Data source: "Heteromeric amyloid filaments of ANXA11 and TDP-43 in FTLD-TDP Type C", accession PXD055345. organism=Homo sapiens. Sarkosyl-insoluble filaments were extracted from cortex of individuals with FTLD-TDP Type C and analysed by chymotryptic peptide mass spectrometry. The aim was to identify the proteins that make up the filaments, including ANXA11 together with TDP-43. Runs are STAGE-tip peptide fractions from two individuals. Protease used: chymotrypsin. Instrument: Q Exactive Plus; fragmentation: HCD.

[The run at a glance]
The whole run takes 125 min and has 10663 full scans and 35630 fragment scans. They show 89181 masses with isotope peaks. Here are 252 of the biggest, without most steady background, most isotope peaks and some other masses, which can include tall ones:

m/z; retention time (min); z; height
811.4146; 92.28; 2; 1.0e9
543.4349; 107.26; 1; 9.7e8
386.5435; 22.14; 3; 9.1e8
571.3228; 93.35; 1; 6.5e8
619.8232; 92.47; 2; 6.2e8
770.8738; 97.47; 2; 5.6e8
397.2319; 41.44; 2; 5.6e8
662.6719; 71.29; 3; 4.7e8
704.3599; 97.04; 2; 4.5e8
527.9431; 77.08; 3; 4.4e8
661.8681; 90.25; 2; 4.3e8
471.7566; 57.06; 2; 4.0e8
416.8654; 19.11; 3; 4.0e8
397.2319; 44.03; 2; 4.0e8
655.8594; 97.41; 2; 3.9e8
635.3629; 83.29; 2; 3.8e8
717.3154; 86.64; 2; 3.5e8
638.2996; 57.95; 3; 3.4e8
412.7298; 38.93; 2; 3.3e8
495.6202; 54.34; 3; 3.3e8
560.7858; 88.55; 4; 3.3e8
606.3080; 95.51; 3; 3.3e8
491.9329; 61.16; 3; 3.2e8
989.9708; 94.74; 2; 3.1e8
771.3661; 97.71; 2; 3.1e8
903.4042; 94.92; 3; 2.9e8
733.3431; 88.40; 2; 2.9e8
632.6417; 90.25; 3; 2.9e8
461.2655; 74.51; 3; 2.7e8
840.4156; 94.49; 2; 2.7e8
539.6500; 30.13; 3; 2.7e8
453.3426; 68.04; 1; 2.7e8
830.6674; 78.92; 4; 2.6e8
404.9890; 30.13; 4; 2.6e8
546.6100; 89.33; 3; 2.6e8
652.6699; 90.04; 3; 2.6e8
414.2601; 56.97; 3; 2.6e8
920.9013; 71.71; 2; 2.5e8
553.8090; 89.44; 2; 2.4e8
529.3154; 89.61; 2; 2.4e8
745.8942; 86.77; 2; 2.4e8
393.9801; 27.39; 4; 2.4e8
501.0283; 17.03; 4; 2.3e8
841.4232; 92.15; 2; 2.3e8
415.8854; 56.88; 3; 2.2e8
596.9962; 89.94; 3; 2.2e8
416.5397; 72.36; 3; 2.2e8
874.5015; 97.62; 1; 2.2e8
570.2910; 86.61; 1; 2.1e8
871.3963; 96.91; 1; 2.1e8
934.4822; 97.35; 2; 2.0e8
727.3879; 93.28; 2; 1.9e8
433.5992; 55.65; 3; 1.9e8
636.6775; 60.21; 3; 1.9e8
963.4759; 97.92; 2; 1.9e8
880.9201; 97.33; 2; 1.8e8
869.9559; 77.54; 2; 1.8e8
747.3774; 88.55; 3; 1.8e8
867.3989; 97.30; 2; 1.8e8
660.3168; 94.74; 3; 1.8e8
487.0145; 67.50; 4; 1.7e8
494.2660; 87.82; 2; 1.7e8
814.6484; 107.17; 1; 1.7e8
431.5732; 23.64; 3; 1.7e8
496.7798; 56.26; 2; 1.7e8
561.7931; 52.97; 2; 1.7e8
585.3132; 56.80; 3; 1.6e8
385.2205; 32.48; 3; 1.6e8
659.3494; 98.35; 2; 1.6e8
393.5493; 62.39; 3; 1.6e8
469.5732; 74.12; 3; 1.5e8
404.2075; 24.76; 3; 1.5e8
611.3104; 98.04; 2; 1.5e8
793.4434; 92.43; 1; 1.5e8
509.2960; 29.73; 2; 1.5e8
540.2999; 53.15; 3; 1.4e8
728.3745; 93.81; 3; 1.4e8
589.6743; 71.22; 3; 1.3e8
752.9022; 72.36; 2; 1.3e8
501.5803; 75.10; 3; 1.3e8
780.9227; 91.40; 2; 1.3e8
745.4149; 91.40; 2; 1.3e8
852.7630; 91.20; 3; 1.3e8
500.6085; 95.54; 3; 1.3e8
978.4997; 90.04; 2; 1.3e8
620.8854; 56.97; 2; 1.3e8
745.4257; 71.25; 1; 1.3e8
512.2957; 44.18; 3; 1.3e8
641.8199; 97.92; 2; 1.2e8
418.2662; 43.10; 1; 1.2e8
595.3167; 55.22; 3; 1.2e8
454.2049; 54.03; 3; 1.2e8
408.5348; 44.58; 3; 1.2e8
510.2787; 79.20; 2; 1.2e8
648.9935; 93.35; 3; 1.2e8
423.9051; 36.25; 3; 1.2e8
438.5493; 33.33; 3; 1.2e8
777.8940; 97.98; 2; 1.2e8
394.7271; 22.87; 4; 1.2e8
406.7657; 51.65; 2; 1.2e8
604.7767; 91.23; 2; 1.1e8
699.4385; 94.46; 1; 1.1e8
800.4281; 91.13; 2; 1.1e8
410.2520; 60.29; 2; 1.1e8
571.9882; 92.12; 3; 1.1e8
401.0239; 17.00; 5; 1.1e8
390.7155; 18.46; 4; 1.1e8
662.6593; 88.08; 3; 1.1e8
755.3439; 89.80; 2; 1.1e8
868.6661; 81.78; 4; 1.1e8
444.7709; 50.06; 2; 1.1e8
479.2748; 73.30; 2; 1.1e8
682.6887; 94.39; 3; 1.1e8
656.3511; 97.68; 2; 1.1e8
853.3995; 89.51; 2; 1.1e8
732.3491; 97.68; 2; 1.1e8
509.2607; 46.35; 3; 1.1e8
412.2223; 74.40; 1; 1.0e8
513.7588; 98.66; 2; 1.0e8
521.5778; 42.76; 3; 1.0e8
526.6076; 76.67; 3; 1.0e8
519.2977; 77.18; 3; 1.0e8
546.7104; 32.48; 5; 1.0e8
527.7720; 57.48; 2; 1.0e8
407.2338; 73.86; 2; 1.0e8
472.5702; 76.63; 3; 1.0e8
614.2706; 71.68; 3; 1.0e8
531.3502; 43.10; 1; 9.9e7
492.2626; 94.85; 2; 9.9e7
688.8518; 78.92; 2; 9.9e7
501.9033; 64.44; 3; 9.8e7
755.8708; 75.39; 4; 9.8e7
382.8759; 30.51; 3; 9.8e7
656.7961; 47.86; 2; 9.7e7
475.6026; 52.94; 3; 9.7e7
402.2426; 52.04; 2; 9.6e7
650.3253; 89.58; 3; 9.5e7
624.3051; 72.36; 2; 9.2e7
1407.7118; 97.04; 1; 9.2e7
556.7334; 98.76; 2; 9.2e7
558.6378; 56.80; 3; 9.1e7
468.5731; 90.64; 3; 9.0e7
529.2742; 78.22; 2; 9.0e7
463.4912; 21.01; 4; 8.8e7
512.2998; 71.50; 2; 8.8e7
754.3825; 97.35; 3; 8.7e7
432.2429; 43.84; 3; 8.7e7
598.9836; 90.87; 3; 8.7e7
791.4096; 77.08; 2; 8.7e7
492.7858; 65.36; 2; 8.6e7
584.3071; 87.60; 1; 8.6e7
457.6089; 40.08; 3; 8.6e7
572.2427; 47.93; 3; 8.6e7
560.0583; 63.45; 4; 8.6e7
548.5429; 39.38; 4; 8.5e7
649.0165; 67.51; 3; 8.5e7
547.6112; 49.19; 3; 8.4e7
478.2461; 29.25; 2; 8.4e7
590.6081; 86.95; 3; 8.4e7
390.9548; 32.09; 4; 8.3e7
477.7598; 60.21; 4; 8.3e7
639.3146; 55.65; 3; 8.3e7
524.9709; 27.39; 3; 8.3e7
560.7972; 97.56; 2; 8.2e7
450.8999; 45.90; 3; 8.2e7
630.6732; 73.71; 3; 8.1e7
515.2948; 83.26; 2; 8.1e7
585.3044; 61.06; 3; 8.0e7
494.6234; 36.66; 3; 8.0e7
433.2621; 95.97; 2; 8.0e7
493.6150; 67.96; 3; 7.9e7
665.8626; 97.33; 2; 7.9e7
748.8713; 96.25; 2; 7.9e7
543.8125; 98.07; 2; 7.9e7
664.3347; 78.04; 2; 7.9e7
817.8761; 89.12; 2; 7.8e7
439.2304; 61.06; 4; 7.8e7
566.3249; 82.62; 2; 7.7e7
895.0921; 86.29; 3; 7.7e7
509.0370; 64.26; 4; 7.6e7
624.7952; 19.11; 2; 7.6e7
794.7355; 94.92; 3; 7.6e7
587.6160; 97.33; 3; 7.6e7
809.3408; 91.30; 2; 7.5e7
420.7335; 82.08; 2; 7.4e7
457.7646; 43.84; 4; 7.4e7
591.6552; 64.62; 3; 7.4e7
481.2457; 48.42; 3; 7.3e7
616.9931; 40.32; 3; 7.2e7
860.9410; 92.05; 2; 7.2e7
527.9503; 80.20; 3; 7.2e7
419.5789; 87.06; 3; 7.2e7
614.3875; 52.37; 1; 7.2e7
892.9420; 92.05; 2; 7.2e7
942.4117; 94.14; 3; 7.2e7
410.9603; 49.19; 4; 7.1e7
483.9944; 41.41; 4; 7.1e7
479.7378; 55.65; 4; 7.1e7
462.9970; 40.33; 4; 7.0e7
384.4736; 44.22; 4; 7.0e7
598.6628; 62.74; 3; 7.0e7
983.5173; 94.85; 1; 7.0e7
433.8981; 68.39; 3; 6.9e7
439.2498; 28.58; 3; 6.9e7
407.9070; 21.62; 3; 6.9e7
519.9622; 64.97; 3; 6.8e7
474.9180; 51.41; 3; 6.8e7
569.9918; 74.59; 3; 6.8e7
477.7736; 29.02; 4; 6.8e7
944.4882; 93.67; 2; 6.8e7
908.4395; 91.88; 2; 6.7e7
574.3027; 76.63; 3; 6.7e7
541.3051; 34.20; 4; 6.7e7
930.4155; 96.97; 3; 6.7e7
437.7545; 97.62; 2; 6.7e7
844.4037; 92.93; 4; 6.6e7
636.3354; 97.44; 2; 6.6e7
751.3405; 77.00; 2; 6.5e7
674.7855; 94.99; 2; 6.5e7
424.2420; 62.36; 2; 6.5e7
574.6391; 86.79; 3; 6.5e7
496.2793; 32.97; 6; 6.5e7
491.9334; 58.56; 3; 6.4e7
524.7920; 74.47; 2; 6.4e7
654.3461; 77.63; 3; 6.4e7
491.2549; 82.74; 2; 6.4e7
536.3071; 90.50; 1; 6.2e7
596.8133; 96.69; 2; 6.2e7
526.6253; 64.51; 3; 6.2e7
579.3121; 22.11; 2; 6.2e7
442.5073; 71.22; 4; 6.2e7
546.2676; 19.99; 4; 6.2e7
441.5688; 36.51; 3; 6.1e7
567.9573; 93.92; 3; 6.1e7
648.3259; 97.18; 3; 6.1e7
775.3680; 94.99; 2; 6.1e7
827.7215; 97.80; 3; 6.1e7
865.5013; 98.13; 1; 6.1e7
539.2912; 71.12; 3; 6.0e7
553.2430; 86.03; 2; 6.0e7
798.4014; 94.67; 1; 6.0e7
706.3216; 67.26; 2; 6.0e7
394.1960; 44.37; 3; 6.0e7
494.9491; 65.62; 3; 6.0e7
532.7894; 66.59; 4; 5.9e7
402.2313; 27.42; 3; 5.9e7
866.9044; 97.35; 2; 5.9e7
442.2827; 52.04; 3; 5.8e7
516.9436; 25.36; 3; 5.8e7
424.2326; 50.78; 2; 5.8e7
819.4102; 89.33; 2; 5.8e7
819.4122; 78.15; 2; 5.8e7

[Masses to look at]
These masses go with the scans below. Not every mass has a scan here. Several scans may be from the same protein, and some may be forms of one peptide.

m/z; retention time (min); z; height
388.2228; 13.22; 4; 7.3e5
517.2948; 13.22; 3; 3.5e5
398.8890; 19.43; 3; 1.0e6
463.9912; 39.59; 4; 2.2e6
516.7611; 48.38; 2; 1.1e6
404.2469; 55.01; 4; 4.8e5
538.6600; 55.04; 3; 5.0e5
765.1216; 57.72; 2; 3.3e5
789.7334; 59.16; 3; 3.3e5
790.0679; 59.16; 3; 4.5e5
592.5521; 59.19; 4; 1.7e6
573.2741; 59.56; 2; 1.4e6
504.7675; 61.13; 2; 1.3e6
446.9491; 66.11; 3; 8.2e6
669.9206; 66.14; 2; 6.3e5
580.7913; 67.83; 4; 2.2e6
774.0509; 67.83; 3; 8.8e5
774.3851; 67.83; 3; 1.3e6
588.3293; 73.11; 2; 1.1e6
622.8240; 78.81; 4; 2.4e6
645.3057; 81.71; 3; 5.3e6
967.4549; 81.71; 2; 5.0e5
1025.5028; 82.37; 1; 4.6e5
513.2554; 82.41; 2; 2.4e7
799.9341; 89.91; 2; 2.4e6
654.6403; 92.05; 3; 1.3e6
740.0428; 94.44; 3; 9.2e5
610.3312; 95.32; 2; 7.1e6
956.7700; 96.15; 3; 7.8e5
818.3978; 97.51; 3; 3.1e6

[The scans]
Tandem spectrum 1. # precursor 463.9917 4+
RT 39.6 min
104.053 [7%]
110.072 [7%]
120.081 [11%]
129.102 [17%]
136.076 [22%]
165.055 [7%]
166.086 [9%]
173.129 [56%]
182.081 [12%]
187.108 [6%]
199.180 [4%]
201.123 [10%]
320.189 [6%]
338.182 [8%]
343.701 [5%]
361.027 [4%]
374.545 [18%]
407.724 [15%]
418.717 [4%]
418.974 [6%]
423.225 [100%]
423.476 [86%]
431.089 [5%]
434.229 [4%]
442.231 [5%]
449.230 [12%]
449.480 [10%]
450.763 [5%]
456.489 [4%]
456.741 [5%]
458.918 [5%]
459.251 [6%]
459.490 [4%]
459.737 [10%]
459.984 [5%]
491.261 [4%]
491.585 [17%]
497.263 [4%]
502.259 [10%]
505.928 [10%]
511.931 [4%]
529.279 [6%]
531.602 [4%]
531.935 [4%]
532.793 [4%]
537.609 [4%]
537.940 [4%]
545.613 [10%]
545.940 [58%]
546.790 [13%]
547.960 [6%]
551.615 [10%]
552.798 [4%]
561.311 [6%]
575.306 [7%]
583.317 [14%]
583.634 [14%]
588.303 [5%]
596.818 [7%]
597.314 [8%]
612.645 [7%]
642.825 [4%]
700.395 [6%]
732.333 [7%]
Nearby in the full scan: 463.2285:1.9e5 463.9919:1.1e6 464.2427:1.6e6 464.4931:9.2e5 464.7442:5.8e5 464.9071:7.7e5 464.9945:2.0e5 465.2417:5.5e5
Call: SLMERDRRISGVDRY (75%)
Explained peaks:
m/z 104.05: immonium M
m/z 136.08: immonium Y
m/z 173.13: a2
m/z 182.08: y1
m/z 201.12: b2
m/z 338.18: y2
m/z 374.55: y9(3+)
m/z 442.23: y14(4+)
m/z 459.49: precursor-18(4+)
m/z 459.74: precursor-17(4+)
m/z 459.98: precursor-17(4+) 13C
m/z 505.93: b13(3+)
m/z 551.62: y13(3+)
m/z 552.80: y9-17(2+)
m/z 561.31: y9(2+)
m/z 642.83: b11-17(2+)
m/z 732.33: b6

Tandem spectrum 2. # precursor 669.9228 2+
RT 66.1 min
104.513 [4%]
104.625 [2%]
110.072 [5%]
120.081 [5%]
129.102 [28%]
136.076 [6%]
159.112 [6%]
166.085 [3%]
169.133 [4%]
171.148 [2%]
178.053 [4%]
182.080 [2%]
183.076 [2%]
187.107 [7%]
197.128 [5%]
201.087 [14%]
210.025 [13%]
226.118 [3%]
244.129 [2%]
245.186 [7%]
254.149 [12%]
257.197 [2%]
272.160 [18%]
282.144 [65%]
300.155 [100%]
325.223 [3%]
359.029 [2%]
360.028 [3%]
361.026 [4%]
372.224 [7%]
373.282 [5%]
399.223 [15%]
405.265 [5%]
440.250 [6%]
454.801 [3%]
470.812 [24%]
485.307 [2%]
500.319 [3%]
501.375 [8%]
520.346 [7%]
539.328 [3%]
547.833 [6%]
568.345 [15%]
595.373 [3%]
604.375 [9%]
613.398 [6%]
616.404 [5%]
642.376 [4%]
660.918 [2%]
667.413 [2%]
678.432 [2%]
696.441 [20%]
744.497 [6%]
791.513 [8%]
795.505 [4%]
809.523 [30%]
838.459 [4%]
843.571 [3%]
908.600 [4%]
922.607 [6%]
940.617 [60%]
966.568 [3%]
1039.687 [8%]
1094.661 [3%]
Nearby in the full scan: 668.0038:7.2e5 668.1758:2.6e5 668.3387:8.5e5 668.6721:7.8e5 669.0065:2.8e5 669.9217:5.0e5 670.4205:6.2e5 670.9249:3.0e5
Call: (+42.01)-ASVVPVKDKKLL (99%)
Explained peaks:
m/z 159.11: SV-28 internal
m/z 169.13: VP-28 internal
m/z 183.08: b2-18
m/z 187.11: SV internal
m/z 197.13: VP internal
m/z 201.09: b2
m/z 244.13: KD internal
m/z 245.19: y2
m/z 257.20: KK internal
m/z 272.16: a3
m/z 282.14: b3-18
m/z 300.16: b3
m/z 325.22: PVK internal
m/z 372.22: KDK internal
m/z 373.28: y3
m/z 399.22: b4
m/z 440.25: PVKD internal
m/z 470.81: y8(2+)
m/z 485.31: DKKL internal
m/z 500.32: KDKK internal
m/z 501.38: y4
m/z 520.35: y9(2+)
m/z 547.83: b10(2+)
m/z 568.35: PVKDK internal
m/z 595.37: b11-18(2+)
m/z 604.38: b11(2+)
m/z 613.40: y11(2+)
m/z 616.40: y5
m/z 660.92: precursor-18(2+)
m/z 696.44: PVKDKK internal
m/z 744.50: y6
m/z 838.46: b8
m/z 843.57: y7
m/z 922.61: y8-18
m/z 940.62: y8
m/z 966.57: b9
m/z 1039.69: y9
m/z 1094.66: b10

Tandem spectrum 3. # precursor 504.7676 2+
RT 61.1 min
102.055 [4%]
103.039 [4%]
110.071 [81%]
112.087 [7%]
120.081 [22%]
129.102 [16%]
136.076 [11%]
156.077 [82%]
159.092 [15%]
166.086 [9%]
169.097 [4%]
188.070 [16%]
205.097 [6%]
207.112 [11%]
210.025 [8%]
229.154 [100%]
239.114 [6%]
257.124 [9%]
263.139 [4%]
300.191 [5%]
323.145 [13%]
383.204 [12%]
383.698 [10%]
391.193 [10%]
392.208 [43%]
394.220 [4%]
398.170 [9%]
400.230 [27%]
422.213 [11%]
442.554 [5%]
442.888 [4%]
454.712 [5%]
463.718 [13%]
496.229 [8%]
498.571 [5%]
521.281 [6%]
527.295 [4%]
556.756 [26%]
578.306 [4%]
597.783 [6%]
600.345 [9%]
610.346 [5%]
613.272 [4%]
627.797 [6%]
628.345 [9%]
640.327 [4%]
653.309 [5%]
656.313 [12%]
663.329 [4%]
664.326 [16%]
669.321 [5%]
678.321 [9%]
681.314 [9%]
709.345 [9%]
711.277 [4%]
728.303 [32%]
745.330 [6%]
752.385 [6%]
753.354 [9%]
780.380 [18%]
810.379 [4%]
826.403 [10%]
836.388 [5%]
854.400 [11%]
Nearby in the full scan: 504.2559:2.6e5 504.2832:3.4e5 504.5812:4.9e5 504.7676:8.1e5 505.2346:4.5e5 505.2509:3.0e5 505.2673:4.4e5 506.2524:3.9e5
Call: GQHVVGMAPL (99%)
Explained peaks:
m/z 110.07: immonium H
m/z 229.15: y2
m/z 300.19: y3
m/z 323.15: b3
m/z 394.22: a4
m/z 422.21: b4
m/z 521.28: b5
m/z 578.31: b6
m/z 709.35: b7
m/z 752.39: a8
m/z 780.38: b8

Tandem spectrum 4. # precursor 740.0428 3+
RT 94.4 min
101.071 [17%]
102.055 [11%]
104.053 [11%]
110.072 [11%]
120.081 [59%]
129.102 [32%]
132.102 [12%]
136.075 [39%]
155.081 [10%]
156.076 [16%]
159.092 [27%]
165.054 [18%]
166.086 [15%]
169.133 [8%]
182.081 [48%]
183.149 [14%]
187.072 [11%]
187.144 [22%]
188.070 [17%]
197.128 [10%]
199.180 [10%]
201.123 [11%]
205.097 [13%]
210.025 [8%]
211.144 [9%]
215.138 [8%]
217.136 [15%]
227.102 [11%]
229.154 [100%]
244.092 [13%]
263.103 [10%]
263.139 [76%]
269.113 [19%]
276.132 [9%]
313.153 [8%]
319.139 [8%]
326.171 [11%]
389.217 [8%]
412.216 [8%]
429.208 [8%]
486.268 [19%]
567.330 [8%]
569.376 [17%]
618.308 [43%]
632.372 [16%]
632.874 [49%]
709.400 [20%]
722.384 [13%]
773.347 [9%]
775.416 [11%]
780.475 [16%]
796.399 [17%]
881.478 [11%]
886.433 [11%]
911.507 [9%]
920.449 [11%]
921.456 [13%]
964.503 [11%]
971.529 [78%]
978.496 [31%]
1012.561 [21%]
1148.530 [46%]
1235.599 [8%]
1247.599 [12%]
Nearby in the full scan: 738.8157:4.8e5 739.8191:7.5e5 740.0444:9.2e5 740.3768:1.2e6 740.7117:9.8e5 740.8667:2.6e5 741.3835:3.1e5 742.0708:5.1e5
Call: NNATRDTIFDVPVERVQPF (90%)
Explained peaks:
m/z 101.07: immonium Q
m/z 102.06: immonium E
m/z 120.08: immonium F
m/z 166.09: y1
m/z 263.14: y2
m/z 326.17: PVE internal
m/z 486.27: y8(2+)
m/z 709.40: PVERVQ internal
m/z 773.35: b7
m/z 886.43: b8
m/z 971.53: y8
m/z 978.50: b17(2+)
m/z 1148.53: b10
m/z 1247.60: b11

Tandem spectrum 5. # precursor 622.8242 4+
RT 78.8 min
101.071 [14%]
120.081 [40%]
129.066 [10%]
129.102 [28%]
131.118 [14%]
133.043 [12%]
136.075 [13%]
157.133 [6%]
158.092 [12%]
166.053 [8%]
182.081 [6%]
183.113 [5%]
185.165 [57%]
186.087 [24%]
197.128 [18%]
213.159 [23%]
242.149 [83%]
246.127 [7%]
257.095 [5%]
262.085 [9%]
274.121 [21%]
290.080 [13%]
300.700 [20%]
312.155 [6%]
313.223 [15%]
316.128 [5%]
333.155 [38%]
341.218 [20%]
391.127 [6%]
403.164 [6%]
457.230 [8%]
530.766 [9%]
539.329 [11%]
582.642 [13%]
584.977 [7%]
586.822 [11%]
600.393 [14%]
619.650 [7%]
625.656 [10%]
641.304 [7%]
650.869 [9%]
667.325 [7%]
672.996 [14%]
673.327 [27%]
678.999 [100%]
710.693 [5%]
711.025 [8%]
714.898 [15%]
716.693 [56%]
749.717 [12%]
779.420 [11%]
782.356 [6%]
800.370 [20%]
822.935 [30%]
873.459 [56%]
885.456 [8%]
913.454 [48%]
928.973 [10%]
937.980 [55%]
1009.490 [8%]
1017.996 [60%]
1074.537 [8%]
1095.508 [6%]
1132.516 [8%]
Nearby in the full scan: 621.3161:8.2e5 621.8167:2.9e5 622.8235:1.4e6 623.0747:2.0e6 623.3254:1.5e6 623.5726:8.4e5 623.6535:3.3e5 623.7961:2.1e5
Call: GALVIC(+57.02)ETSEQKTNLEDVGRRL (99%)
Explained peaks:
m/z 101.07: a2
m/z 129.07: b2
m/z 133.04: immonium C(cam)
m/z 185.17: LV-28 internal
m/z 213.16: LV internal
m/z 242.15: b3
m/z 246.13: IC(+57.02)-28 internal
m/z 262.09: C(+57.02)E-28 internal
m/z 274.12: IC(+57.02) internal
m/z 290.08: C(+57.02)E internal
m/z 300.70: y5(2+)
m/z 313.22: a4
m/z 341.22: b4
m/z 391.13: C(+57.02)ET internal
m/z 403.16: IC(+57.02)E internal
m/z 457.23: LEDV internal
m/z 582.64: y15(3+)
m/z 586.82: y10(2+)
m/z 600.39: y5
m/z 625.66: y16(3+)
m/z 650.87: y11(2+)
m/z 679.00: y17(3+)
m/z 714.90: y12(2+)
m/z 716.69: y18(3+)
m/z 749.72: y19(3+)
m/z 779.42: y13(2+)
m/z 822.94: y14(2+)
m/z 873.46: y15(2+)
m/z 928.97: y16-18(2+)
m/z 937.98: y16(2+)
m/z 1009.49: y17-17(2+)
m/z 1018.00: y17(2+)
m/z 1074.54: y18(2+)

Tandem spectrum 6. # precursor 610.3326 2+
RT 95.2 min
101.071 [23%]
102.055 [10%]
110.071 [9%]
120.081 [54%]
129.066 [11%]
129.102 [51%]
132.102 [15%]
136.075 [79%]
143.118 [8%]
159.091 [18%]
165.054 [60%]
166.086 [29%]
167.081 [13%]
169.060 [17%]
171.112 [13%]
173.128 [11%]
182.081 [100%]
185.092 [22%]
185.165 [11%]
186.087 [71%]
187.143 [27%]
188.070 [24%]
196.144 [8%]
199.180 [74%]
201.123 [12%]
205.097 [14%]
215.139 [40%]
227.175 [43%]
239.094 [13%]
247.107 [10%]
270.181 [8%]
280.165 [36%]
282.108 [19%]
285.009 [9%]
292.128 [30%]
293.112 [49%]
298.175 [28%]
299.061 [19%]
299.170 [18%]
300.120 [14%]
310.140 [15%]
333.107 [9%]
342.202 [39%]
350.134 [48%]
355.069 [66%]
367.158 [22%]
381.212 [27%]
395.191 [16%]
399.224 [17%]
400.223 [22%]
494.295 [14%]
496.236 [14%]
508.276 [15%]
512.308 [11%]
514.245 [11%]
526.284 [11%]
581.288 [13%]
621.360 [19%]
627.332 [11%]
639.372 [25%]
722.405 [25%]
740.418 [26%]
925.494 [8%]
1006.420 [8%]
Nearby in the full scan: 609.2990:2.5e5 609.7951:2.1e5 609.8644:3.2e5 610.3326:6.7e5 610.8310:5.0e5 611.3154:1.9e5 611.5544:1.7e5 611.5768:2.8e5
Call: LLDPSITLGQY (99%)
Explained peaks:
m/z 101.07: immonium Q
m/z 136.08: immonium Y
m/z 182.08: y1
m/z 199.18: a2
m/z 227.18: b2
m/z 280.17: PSI-18 internal
m/z 282.11: DPS-18 internal
m/z 292.13: y2-18
m/z 293.11: y2-17
m/z 298.18: PSI internal
m/z 299.17: LGQ internal
m/z 300.12: DPS internal
m/z 310.14: y2
m/z 342.20: b3
m/z 350.13: y3-17
m/z 367.16: y3
m/z 399.22: PSIT internal
m/z 508.28: b5-18
m/z 512.31: PSITL internal
m/z 526.28: b5
m/z 581.29: y5
m/z 621.36: b6-18
m/z 639.37: b6
m/z 722.41: b7-18
m/z 740.42: b7

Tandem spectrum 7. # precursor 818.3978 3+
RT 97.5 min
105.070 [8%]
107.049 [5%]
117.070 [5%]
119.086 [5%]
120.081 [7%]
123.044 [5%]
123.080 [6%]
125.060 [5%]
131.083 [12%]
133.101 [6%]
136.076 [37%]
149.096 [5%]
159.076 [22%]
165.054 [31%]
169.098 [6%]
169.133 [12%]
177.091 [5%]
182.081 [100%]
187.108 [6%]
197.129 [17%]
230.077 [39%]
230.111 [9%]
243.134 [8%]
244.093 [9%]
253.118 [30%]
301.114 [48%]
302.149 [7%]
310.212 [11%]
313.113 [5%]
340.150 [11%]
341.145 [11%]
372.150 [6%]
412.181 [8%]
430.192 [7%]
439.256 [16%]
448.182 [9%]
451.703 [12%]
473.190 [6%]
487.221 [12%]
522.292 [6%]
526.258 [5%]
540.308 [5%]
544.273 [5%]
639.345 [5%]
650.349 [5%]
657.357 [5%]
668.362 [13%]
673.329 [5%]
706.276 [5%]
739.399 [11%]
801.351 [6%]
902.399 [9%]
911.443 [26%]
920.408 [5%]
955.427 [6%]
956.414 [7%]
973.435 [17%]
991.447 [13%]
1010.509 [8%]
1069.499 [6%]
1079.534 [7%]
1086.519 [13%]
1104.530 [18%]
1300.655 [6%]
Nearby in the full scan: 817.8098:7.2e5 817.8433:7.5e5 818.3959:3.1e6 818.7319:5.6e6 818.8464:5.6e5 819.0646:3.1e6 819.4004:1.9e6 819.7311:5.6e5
Call: none found

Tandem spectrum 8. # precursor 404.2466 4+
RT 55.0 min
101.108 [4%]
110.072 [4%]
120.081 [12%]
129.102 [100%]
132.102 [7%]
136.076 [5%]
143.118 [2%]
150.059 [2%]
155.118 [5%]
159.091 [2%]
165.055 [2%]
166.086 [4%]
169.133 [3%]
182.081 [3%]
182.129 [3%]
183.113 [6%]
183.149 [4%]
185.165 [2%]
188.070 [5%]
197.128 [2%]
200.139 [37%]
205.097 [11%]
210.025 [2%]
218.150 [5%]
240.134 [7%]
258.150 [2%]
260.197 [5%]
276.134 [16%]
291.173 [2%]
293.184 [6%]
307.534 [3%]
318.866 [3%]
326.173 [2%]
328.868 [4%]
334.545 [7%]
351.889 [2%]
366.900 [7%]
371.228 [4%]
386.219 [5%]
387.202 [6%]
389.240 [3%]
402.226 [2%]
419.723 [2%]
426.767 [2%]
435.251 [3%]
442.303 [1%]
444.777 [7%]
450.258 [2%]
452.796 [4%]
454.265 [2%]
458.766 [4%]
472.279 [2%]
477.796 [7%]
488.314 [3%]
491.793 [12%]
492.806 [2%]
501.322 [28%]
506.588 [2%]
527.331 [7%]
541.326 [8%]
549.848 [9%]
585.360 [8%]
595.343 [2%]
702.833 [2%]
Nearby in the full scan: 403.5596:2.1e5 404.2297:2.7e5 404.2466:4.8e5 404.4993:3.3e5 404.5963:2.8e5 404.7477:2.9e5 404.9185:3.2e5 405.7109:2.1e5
Call: KKM(+15.99)GVDKIIPVEKL (99%)
Explained peaks:
m/z 101.11: a1
m/z 129.10: b2(2+)
m/z 132.10: y1
m/z 260.20: y2
m/z 293.18: y5(2+)
m/z 326.17: PVE internal
m/z 371.23: y3-18
m/z 386.22: b3-18
m/z 387.20: b3-17
m/z 389.24: y3
m/z 402.23: b7(2+)
m/z 450.26: b8-17(2+)
m/z 454.27: PVEK internal
m/z 458.77: b8(2+)
m/z 585.36: y5

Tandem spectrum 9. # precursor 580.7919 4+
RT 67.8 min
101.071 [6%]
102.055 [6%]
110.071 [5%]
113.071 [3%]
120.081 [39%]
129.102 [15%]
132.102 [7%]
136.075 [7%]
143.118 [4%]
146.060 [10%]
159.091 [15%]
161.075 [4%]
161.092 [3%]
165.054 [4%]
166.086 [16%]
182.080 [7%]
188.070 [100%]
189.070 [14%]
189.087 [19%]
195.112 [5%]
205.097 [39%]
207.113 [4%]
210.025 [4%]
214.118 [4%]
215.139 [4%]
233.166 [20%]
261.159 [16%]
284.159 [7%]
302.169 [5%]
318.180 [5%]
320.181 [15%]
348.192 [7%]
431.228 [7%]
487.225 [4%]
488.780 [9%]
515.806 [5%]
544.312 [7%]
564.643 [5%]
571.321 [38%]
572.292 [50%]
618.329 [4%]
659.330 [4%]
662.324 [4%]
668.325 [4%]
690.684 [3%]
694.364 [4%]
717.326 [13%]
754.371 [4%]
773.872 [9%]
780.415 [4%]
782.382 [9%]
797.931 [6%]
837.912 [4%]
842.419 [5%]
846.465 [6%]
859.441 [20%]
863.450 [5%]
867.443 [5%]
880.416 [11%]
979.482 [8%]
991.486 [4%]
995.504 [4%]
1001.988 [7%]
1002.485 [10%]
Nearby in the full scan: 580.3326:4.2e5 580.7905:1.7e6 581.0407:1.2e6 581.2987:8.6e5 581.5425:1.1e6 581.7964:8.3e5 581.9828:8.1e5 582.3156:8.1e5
Call: VNC(+57.02)KKALETC(+57.02)GGDLKQAEIW (90%)
Explained peaks:
m/z 101.07: immonium Q
m/z 102.06: immonium E
m/z 159.09: immonium W
m/z 205.10: y1
m/z 214.12: b2
m/z 318.18: y2
m/z 668.33: b18(3+)
m/z 717.33: b13(2+)
m/z 773.87: b14(2+)
m/z 837.91: b15(2+)
m/z 1001.99: b18(2+)
m/z 1002.49: b18(2+) 13C

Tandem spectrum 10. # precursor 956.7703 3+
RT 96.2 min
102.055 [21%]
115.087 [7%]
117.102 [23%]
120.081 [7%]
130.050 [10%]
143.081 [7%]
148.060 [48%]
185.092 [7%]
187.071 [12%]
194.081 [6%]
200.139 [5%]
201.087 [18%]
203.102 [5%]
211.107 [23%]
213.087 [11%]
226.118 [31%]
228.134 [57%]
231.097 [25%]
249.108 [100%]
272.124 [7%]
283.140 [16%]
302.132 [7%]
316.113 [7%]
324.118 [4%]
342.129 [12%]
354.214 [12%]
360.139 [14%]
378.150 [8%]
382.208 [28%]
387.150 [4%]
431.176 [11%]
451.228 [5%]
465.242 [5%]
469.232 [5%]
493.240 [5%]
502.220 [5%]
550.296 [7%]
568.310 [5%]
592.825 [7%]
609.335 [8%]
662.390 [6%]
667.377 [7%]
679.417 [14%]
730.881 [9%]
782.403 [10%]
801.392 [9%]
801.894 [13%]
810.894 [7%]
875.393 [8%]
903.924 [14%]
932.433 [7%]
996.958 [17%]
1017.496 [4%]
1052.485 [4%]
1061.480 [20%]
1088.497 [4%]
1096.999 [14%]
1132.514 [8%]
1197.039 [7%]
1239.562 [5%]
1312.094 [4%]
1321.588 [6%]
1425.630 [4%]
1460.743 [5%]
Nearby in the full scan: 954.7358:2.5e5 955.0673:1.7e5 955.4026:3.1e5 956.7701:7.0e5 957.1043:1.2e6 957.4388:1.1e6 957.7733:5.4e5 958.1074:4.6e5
Call: VQPQGVSVVDFVRFEC(+57.02)GEGEEAAETE (60%)
Explained peaks:
m/z 102.06: immonium E
m/z 115.09: AA-28 internal
m/z 120.08: immonium F
m/z 130.05: y1-18
m/z 143.08: AA internal
m/z 148.06: y1
m/z 187.07: GE internal
m/z 200.14: a2
m/z 201.09: EA internal
m/z 211.11: b2-17
m/z 226.12: QP internal
m/z 228.13: b2
m/z 231.10: y2-18
m/z 249.11: y2
m/z 272.12: EAA internal
m/z 283.14: PQG internal
m/z 302.13: AET internal
m/z 316.11: EGE internal
m/z 360.14: y3-18
m/z 378.15: y3
m/z 382.21: PQGV internal
m/z 387.15: GEEA internal
m/z 431.18: y4-18
m/z 493.24: b5-17
m/z 568.31: PQGVSV internal
m/z 609.34: b6
m/z 1017.50: b18(2+)
m/z 1312.09: y24-18(2+)

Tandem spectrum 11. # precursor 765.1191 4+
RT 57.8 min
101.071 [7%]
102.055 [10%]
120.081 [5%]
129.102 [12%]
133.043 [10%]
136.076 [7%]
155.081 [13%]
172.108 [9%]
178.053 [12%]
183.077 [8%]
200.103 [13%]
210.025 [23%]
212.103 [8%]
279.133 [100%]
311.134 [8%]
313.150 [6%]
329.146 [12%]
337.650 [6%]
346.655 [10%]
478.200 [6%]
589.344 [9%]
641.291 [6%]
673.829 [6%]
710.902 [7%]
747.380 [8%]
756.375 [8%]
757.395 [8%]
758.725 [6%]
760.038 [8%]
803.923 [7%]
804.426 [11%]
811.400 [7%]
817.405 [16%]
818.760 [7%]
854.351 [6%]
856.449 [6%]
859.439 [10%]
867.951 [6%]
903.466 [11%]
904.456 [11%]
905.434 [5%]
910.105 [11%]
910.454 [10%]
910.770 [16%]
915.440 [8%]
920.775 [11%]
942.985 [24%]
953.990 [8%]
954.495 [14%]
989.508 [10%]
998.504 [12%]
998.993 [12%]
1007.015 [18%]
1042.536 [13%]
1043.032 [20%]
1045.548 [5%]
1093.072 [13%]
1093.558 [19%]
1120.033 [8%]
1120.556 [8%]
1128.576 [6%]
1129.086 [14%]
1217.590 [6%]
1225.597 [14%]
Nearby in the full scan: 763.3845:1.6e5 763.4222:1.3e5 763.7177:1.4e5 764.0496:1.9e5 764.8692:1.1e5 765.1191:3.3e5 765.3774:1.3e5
Call: QAEPNTC(+57.02)ATAQGEGNIKKNRHPDFLPY at M+1 (85%); QAEPN(+0.98)TC(+57.02)ATAQGEGNIKKNRHPDFLPY (5%)
Explained peaks under the best match:
m/z 101.07: a1
m/z 102.06: immonium E
m/z 120.08: immonium F
m/z 133.04: immonium C(cam)
m/z 136.08: immonium Y
m/z 172.11: a2
m/z 183.08: b2-17
m/z 200.10: b2
m/z 279.13: y2
m/z 311.13: b3-18
m/z 313.15: PNT internal
m/z 329.15: b3
m/z 641.29: b6
m/z 854.35: b8-18
m/z 910.11: y24(3+)
m/z 942.99: y16(2+)
m/z 998.50: y17-17(2+)
m/z 1007.02: y17(2+)
m/z 1042.54: y18(2+)
m/z 1043.03: y18(2+) 13C
m/z 1093.07: y19(2+)
m/z 1128.58: y20(2+)
m/z 1129.09: y20(2+) 13C

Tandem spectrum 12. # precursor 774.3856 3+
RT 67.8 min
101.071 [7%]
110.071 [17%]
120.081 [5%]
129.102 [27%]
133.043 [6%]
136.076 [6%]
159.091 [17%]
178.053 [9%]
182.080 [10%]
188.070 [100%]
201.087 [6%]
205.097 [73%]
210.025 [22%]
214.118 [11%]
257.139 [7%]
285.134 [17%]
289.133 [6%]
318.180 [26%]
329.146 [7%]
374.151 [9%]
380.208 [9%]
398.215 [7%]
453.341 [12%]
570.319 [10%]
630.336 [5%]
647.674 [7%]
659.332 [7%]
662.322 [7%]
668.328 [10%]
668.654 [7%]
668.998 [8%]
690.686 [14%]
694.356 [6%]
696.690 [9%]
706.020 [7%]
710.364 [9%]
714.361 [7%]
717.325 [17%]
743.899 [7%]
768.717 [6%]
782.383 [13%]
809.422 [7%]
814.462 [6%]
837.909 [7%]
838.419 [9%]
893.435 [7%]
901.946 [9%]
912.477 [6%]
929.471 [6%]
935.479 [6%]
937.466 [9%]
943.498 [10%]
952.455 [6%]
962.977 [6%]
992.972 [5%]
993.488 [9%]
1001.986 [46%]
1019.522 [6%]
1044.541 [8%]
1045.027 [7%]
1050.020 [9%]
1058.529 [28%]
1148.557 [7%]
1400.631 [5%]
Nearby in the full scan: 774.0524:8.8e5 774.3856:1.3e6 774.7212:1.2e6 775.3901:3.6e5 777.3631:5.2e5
Call: VNC(+57.02)KKALETC(+57.02)GGDLKQAEIW at M+1 (99%)
Explained peaks:
m/z 101.07: immonium Q
m/z 133.04: immonium C(cam)
m/z 159.09: immonium W
m/z 201.09: AE internal
m/z 205.10: y1
m/z 214.12: b2
m/z 289.13: C(+57.02)K internal
m/z 318.18: y2
m/z 329.15: QAE internal
m/z 374.15: b3
m/z 630.34: b5
m/z 717.33: b13(2+)
m/z 814.46: b7
m/z 837.91: b15(2+)
m/z 893.44: b16-17(2+)
m/z 901.95: b16(2+)
m/z 937.47: b17(2+)
m/z 943.50: b8
m/z 992.97: b18-18(2+)
m/z 1001.99: b18(2+)
m/z 1044.54: b9
m/z 1050.02: b19-17(2+)
m/z 1058.53: b19(2+)

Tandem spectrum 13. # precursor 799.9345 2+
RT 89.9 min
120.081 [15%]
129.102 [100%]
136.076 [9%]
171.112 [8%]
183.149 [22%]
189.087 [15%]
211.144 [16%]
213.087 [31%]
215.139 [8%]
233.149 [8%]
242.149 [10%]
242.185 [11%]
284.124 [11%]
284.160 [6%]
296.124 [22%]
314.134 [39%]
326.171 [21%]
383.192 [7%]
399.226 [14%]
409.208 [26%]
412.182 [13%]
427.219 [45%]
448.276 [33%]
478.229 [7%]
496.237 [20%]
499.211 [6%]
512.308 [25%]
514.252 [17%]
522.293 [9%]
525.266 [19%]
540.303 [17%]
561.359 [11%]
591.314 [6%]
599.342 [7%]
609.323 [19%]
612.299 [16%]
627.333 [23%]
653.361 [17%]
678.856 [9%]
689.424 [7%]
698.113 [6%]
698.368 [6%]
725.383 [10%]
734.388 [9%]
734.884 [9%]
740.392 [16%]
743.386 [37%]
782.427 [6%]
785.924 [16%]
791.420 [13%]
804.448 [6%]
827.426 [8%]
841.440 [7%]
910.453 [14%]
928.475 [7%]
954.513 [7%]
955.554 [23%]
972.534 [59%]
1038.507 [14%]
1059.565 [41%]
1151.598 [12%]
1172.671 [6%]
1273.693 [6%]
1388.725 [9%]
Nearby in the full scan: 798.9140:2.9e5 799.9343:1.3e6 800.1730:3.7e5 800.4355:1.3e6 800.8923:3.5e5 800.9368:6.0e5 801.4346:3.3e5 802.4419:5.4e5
Call: LPDTLSPADQLKSTL (99%)
Explained peaks:
m/z 183.15: a2
m/z 189.09: ST internal
m/z 211.14: b2
m/z 213.09: PD internal
m/z 215.14: y2-18
m/z 233.15: y2
m/z 242.15: QL internal
m/z 242.19: LK internal
m/z 284.12: PAD internal
m/z 296.12: PDT-18 internal
m/z 314.13: PDT internal
m/z 326.17: b3
m/z 399.23: a4
m/z 409.21: b4-18
m/z 412.18: PADQ internal
m/z 427.22: b4
m/z 448.28: y4
m/z 512.31: a5
m/z 514.25: PDTLS internal
m/z 522.29: b5-18
m/z 525.27: PADQL internal
m/z 540.30: b5
m/z 561.36: y5
m/z 599.34: a6
m/z 609.32: b6-18
m/z 627.33: b6
m/z 653.36: PADQLK internal
m/z 689.42: y6
m/z 725.38: b14-18(2+)
m/z 734.39: b14(2+)
m/z 734.88: y14-17(2+)
m/z 743.39: y14(2+)
m/z 791.42: precursor-17(2+)
m/z 804.45: y7
m/z 910.45: b9
m/z 972.53: y9
m/z 1038.51: b10
m/z 1059.57: y10
m/z 1151.60: b11
m/z 1273.69: y12
m/z 1388.73: y13

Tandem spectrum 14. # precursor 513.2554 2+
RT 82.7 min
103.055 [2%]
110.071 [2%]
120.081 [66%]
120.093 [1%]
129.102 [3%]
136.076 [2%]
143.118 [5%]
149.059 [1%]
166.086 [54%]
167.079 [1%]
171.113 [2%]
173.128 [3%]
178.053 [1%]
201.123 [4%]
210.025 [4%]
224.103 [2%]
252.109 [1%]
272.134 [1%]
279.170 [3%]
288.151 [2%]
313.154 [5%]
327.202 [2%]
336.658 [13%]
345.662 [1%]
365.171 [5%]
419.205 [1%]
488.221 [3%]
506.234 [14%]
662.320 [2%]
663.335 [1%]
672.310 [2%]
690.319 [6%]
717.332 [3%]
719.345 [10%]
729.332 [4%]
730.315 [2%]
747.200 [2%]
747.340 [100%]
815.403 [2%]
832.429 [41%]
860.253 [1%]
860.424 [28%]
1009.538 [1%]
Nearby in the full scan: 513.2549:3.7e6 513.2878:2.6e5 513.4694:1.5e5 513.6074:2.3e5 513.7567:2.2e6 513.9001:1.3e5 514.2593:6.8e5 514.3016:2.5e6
Call: RDFSPSGIF (99%)
Explained peaks:
m/z 120.08: immonium F
m/z 143.12: GI-28 internal
m/z 166.09: y1
m/z 171.11: GI internal
m/z 272.13: b2
m/z 279.17: y2
m/z 336.66: b6-18(2+)
m/z 345.66: b6(2+)
m/z 365.17: b7-18(2+)
m/z 419.21: b3
m/z 488.22: b4-18
m/z 506.23: b4
m/z 662.32: a6
m/z 672.31: b6-18
m/z 690.32: b6
m/z 719.35: a7
m/z 729.33: b7-18
m/z 730.32: b7-17
m/z 747.34: b7
m/z 832.43: a8
m/z 860.42: b8

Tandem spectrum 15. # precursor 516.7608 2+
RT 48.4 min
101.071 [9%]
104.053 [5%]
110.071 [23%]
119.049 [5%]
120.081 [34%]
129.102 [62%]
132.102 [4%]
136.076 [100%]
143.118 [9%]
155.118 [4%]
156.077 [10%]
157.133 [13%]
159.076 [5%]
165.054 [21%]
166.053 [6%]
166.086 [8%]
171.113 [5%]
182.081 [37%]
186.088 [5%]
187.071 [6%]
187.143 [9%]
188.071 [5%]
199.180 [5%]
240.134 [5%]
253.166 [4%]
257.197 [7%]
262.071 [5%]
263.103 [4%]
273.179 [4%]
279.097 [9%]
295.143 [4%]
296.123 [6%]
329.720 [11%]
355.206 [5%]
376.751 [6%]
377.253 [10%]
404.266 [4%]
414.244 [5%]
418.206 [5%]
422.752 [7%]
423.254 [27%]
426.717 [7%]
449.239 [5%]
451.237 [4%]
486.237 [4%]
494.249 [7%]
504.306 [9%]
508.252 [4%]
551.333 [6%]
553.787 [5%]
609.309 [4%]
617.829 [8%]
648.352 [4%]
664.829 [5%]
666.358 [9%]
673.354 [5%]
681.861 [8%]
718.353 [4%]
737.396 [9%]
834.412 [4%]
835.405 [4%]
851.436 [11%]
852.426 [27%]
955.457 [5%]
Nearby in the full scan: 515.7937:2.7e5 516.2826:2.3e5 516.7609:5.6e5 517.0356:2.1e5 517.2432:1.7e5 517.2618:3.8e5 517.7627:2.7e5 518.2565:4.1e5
Call: KKFFDANY (99%)
Explained peaks:
m/z 120.08: immonium F
m/z 136.08: immonium Y
m/z 182.08: y1
m/z 257.20: b2
m/z 279.10: y2-17
m/z 296.12: y2
m/z 404.27: b3
m/z 508.25: precursor-17(2+)
m/z 551.33: b4
m/z 648.35: b5-18
m/z 666.36: b5
m/z 737.40: b6
m/z 834.41: b7-17
m/z 851.44: b7

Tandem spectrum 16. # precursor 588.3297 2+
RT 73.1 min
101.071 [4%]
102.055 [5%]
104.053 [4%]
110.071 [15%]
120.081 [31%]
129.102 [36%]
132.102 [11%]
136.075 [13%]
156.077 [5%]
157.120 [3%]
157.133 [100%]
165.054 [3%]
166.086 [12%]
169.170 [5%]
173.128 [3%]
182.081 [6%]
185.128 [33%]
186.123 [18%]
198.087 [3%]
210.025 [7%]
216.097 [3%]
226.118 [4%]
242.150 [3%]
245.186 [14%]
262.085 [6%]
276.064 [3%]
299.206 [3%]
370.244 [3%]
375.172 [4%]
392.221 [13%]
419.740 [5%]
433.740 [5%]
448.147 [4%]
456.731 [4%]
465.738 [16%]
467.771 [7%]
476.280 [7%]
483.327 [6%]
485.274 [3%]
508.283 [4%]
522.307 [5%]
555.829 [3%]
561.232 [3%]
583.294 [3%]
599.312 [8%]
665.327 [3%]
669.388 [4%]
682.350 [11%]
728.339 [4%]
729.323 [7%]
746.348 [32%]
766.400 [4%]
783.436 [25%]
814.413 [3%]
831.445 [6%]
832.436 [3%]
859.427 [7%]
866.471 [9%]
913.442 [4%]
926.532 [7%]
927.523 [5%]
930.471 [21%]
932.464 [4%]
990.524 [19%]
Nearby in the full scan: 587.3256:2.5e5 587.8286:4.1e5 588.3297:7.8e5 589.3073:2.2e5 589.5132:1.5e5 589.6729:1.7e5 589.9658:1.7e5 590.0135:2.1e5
Call: AIGKLGENM(+15.99)IL at M+1 (99%)
Explained peaks:
m/z 102.06: immonium E
m/z 104.05: immonium M
m/z 132.10: y1
m/z 157.13: a2
m/z 185.13: b2
m/z 186.12: GK internal
m/z 242.15: b3
m/z 245.19: y2
m/z 262.09: NM(+15.99) internal
m/z 299.21: IGK internal
m/z 370.24: b4
m/z 375.17: NM(+15.99)I internal
m/z 392.22: y3
m/z 448.15: GENM(+15.99) internal
m/z 456.73: b9-18(2+)
m/z 465.74: b9(2+)
m/z 483.33: b5
m/z 555.83: precursor-64(2+)
m/z 669.39: b7
m/z 783.44: b8
m/z 866.47: b9-64
m/z 913.44: b9-17
m/z 926.53: y9-64
m/z 930.47: b9
m/z 990.52: y9

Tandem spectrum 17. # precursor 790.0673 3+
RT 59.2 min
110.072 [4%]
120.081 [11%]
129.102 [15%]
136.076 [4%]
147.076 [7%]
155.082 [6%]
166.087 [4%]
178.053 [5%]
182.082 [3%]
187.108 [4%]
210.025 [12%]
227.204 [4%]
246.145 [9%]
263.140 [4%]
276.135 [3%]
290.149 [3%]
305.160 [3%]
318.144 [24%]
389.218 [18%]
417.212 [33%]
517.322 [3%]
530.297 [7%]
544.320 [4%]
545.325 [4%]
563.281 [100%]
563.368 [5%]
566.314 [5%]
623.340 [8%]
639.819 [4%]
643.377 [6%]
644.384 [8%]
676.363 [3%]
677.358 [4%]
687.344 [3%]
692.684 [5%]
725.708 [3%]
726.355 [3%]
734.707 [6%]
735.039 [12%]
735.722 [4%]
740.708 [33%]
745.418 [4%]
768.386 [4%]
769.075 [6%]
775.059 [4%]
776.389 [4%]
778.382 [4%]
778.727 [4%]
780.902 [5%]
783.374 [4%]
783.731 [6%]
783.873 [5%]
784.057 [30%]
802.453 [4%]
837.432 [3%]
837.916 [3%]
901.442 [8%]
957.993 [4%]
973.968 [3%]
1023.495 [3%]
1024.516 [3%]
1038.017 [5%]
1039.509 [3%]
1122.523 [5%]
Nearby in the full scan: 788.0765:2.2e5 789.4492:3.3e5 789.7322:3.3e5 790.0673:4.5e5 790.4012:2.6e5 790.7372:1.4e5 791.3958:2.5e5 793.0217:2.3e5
Call: FQKIRETGERPSNEEIMRF at M+1 (99%)
Explained peaks:
m/z 120.08: immonium F
m/z 166.09: y1
m/z 276.14: b2
m/z 305.16: y2-17
m/z 517.32: b4
m/z 566.31: y4
m/z 623.34: b10(2+)
m/z 639.82: y10(2+)
m/z 740.71: y18(3+)
m/z 783.37: y13(2+)
m/z 783.73: precursor-18(3+)
m/z 783.87: y13(2+) 13C
m/z 784.06: precursor-17(3+)
m/z 802.45: b6
m/z 901.44: b15(2+)
m/z 957.99: b16(2+)
m/z 973.97: y16-17(2+)
m/z 1023.50: b17(2+)
m/z 1038.02: y17-17(2+)
m/z 1122.52: y9

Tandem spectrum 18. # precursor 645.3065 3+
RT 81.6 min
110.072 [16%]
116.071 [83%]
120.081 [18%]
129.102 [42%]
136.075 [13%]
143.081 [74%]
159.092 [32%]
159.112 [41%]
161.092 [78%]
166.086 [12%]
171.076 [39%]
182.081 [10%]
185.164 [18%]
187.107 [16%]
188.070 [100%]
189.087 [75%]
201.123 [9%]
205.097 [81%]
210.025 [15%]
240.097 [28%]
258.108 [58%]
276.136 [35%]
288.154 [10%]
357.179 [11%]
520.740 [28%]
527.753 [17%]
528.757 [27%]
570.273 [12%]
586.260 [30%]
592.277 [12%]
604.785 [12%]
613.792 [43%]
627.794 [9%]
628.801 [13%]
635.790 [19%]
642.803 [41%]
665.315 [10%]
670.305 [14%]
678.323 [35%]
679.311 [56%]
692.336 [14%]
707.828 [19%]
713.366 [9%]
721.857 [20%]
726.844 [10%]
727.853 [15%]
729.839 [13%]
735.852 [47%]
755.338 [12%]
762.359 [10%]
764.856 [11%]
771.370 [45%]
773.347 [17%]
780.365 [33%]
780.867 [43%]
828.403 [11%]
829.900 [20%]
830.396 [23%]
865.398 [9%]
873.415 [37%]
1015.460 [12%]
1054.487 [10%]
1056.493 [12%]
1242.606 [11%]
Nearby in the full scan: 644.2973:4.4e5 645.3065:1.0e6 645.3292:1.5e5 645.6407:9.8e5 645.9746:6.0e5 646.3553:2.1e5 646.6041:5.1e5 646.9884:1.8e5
Call: STSVTSENLSRHDMLAW (99%)
Explained peaks:
m/z 110.07: immonium H
m/z 159.09: immonium W
m/z 161.09: a2
m/z 171.08: b2-18
m/z 189.09: b2
m/z 205.10: y1
m/z 258.11: b3-18
m/z 276.14: y2
m/z 288.15: TSV internal
m/z 357.18: b4-18
m/z 707.83: b13(2+)
m/z 729.84: y12(2+)
m/z 771.37: y13-18(2+)
m/z 773.35: b14(2+)
m/z 780.37: y13(2+)
m/z 780.87: y13(2+) 13C
m/z 829.90: b15(2+)
m/z 830.40: b15(2+) 13C
m/z 865.40: b16(2+)
m/z 873.42: y15(2+)
m/z 1015.46: y8
m/z 1242.61: y10

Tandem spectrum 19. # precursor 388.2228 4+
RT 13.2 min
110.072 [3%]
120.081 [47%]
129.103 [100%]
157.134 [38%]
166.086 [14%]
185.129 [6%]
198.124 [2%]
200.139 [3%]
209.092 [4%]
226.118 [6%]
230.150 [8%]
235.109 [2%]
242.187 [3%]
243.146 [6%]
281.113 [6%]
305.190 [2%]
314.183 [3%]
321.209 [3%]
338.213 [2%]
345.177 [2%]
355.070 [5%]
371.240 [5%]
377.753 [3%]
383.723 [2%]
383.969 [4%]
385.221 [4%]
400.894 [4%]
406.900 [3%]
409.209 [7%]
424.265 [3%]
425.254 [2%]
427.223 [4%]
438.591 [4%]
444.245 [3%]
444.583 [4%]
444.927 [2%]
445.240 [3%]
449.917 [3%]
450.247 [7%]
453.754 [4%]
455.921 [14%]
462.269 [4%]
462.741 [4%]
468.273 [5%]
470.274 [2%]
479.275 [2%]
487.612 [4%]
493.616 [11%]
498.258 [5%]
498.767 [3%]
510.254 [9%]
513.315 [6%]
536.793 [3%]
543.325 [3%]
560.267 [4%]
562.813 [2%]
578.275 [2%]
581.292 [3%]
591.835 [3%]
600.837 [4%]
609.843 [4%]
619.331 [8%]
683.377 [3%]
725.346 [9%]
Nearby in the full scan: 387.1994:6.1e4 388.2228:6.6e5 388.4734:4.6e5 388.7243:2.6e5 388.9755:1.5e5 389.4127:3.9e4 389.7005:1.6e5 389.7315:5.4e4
Call: ALKNKAAKGSATKDF (99%)
Explained peaks:
m/z 120.08: immonium F
m/z 157.13: a2
m/z 166.09: y1
m/z 185.13: b2
m/z 200.14: KA internal
m/z 230.15: TK internal
m/z 242.19: LK internal
m/z 243.15: KN internal
m/z 281.11: y2
m/z 305.19: b6-17(2+)
m/z 314.18: NKA internal
m/z 345.18: TKD internal
m/z 371.24: KNK internal
m/z 383.72: precursor-18(4+)
m/z 383.97: precursor-17(4+)
m/z 385.22: NKAA internal
m/z 409.21: y3
m/z 427.22: y8(2+)
m/z 455.92: y13(3+)
m/z 462.27: b14(3+)
m/z 462.74: y9(2+)
m/z 493.62: y14(3+)
m/z 498.26: y10(2+)
m/z 510.25: y4
m/z 581.29: y5
m/z 619.33: y12(2+)
m/z 683.38: y13(2+)
m/z 725.35: y7

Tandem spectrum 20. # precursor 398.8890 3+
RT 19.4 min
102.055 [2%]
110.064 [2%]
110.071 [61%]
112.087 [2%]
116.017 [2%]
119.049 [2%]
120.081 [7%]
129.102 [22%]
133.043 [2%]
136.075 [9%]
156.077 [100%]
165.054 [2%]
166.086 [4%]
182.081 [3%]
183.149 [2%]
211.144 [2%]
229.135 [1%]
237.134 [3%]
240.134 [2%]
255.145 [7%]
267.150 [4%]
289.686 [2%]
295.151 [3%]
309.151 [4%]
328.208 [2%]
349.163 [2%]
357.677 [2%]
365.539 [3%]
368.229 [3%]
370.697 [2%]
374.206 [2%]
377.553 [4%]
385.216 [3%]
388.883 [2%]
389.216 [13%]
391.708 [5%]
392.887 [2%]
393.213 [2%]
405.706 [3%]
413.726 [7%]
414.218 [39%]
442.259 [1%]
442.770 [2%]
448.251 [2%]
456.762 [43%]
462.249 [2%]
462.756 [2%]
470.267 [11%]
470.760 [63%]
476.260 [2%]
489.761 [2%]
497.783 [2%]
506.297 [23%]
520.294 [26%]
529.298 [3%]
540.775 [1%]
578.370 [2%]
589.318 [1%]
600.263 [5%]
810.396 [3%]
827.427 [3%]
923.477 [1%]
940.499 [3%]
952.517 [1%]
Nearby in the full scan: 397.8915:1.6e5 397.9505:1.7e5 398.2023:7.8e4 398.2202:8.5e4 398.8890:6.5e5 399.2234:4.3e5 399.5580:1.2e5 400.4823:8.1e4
Call: RGRSC(+57.02)PIIVH (99%)
Explained peaks:
m/z 110.07: immonium H
m/z 112.09: immonium R-17
m/z 133.04: immonium C(cam)
m/z 156.08: y1
m/z 183.15: PI-28 internal
m/z 211.14: PI internal
m/z 229.14: b4(2+)
m/z 237.13: y2-18
m/z 255.15: y2
m/z 289.69: y5(2+)
m/z 309.15: b5(2+)
m/z 349.16: b6-17(2+)
m/z 357.68: b6(2+)
m/z 368.23: y3
m/z 392.89: precursor-18(3+)
m/z 393.21: precursor-17(3+)
m/z 405.71: b7-17(2+)
m/z 414.22: b7(2+)
m/z 462.25: b8-17(2+)
m/z 470.76: b8(2+)
m/z 520.29: b9(2+)
m/z 578.37: y5
m/z 600.26: b5-17
m/z 810.40: b7-17
m/z 827.43: b7

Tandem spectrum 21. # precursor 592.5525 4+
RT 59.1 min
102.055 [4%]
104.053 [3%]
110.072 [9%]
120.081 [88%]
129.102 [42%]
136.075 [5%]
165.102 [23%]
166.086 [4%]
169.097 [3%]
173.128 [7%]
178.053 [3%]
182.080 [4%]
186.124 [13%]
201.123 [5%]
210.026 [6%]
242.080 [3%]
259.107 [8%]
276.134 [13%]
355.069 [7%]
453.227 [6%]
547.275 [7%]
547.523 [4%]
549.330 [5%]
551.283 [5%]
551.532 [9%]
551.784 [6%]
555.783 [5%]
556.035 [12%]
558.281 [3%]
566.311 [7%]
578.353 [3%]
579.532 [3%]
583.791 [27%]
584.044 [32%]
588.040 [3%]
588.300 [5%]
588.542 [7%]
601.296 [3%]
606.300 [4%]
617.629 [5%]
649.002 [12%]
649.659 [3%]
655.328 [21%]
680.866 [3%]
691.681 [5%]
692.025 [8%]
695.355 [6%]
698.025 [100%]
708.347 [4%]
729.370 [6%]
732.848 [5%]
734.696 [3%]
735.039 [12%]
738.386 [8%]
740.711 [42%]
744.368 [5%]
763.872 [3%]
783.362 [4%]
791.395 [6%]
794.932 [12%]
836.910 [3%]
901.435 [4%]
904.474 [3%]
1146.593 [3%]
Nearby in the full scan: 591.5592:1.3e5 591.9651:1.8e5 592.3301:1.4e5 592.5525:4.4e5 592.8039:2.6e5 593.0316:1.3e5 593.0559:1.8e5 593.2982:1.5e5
Call: FQKIRETGERPSNEEIMRF (99%)
Explained peaks:
m/z 102.06: immonium E
m/z 104.05: immonium M
m/z 120.08: immonium F
m/z 166.09: y1
m/z 259.11: b2-17
m/z 276.13: b2
m/z 453.23: y3
m/z 555.78: y18(4+)
m/z 556.04: y18(4+) 13C
m/z 558.28: b14(3+)
m/z 566.31: y4
m/z 588.04: precursor-18(4+)
m/z 588.30: precursor-17(4+)
m/z 601.30: b15(3+)
m/z 617.63: y15(3+)
m/z 655.33: y16(3+)
m/z 695.36: y5
m/z 698.03: y17(3+)
m/z 732.85: y12(2+)
m/z 734.70: b18(3+)
m/z 740.71: y18(3+)
m/z 783.36: y13(2+)
m/z 836.91: b14(2+)
m/z 901.44: b15(2+)

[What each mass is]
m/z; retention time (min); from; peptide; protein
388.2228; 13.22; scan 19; ALKNKAAKGSATKDF; LETM1
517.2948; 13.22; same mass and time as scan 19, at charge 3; ALKNKAAKGSATKDF; LETM1
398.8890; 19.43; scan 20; RGRSC(+57.02)PIIVH; PTPRN (or a close relative)
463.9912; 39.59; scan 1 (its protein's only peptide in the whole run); SLMERDRRISGVDRY (uncertain); NDUFA1, if the peptide is right (rests on one peptide)
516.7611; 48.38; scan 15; KKFFDANY; MAPRE3 (or a close relative)
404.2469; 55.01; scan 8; KKM(+15.99)GVDKIIPVEKL; MAPRE3
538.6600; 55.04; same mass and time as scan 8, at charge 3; KKM(+15.99)GVDKIIPVEKL; MAPRE3
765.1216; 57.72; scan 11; QAEPNTC(+57.02)ATAQGEGNIKKNRHPDFLPY at M+1; PTPRN
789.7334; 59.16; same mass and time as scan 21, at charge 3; FQKIRETGERPSNEEIMRF; LETM1
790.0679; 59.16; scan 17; FQKIRETGERPSNEEIMRF at M+1; LETM1
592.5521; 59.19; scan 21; FQKIRETGERPSNEEIMRF; LETM1
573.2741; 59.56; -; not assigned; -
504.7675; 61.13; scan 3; GQHVVGMAPL; TSFM
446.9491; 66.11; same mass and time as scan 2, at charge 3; (+42.01)-ASVVPVKDKKLL; ATP5MF
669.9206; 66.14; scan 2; (+42.01)-ASVVPVKDKKLL; ATP5MF
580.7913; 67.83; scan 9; VNC(+57.02)KKALETC(+57.02)GGDLKQAEIW; TSFM
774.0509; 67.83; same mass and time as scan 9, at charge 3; VNC(+57.02)KKALETC(+57.02)GGDLKQAEIW; TSFM
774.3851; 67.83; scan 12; VNC(+57.02)KKALETC(+57.02)GGDLKQAEIW at M+1; TSFM
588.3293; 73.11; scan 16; AIGKLGENM(+15.99)IL at M+1; TSFM
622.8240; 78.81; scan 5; GALVIC(+57.02)ETSEQKTNLEDVGRRL; TSFM
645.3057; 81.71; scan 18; STSVTSENLSRHDMLAW; MAPRE3
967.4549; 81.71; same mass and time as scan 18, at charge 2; STSVTSENLSRHDMLAW; MAPRE3
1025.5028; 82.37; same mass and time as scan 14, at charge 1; RDFSPSGIF; ATP5MF (or a close relative)
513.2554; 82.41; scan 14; RDFSPSGIF; ATP5MF (or a close relative)
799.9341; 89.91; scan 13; LPDTLSPADQLKSTL; LETM1
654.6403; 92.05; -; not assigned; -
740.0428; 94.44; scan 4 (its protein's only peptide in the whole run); NNATRDTIFDVPVERVQPF; BBOX1 (rests on one peptide)
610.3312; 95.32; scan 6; LLDPSITLGQY; TSFM
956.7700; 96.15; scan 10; VQPQGVSVVDFVRFEC(+57.02)GEGEEAAETE (uncertain); TSFM, if the peptide is right
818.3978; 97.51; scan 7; not assigned; -

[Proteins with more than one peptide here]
- Scans 2 and 14: 2 peptides of Isoform 2 of ATP synthase F(0) complex subunit f, mitochondrial (ATP5MF, P56134-2). These scans cover residues 2-13 and 27-35 of its 88 residues. 1 of the peptides could also come from a close relative.
- Scans 3, 5, 6, 9, 12 and 16: 5 peptides of Elongation factor Ts, mitochondrial (TSFM, P43897). These scans cover residues 62-81, 189-199, 235-266 and 289-299 of its 325 residues. Scan 10 may belong here too.
- Scans 8, 15 and 18: 3 peptides of Microtubule-associated protein RP/EB family member 3 (MAPRE3, Q9UPY8). These scans cover residues 7-23, 83-96 and 112-119 of its 281 residues. 1 of the peptides could also come from a close relative.
- Scans 11 and 20: 2 peptides of Receptor-type tyrosine-protein phosphatase-like N (PTPRN, Q16849). These scans cover residues 720-746 and 899-908 of its 979 residues. 1 of the peptides could also come from a close relative.
- Scans 13, 17, 19 and 21: 3 peptides of Mitochondrial proton/calcium exchanger protein (LETM1, O95202). These scans cover residues 272-286, 290-308 and 423-437 of its 739 residues.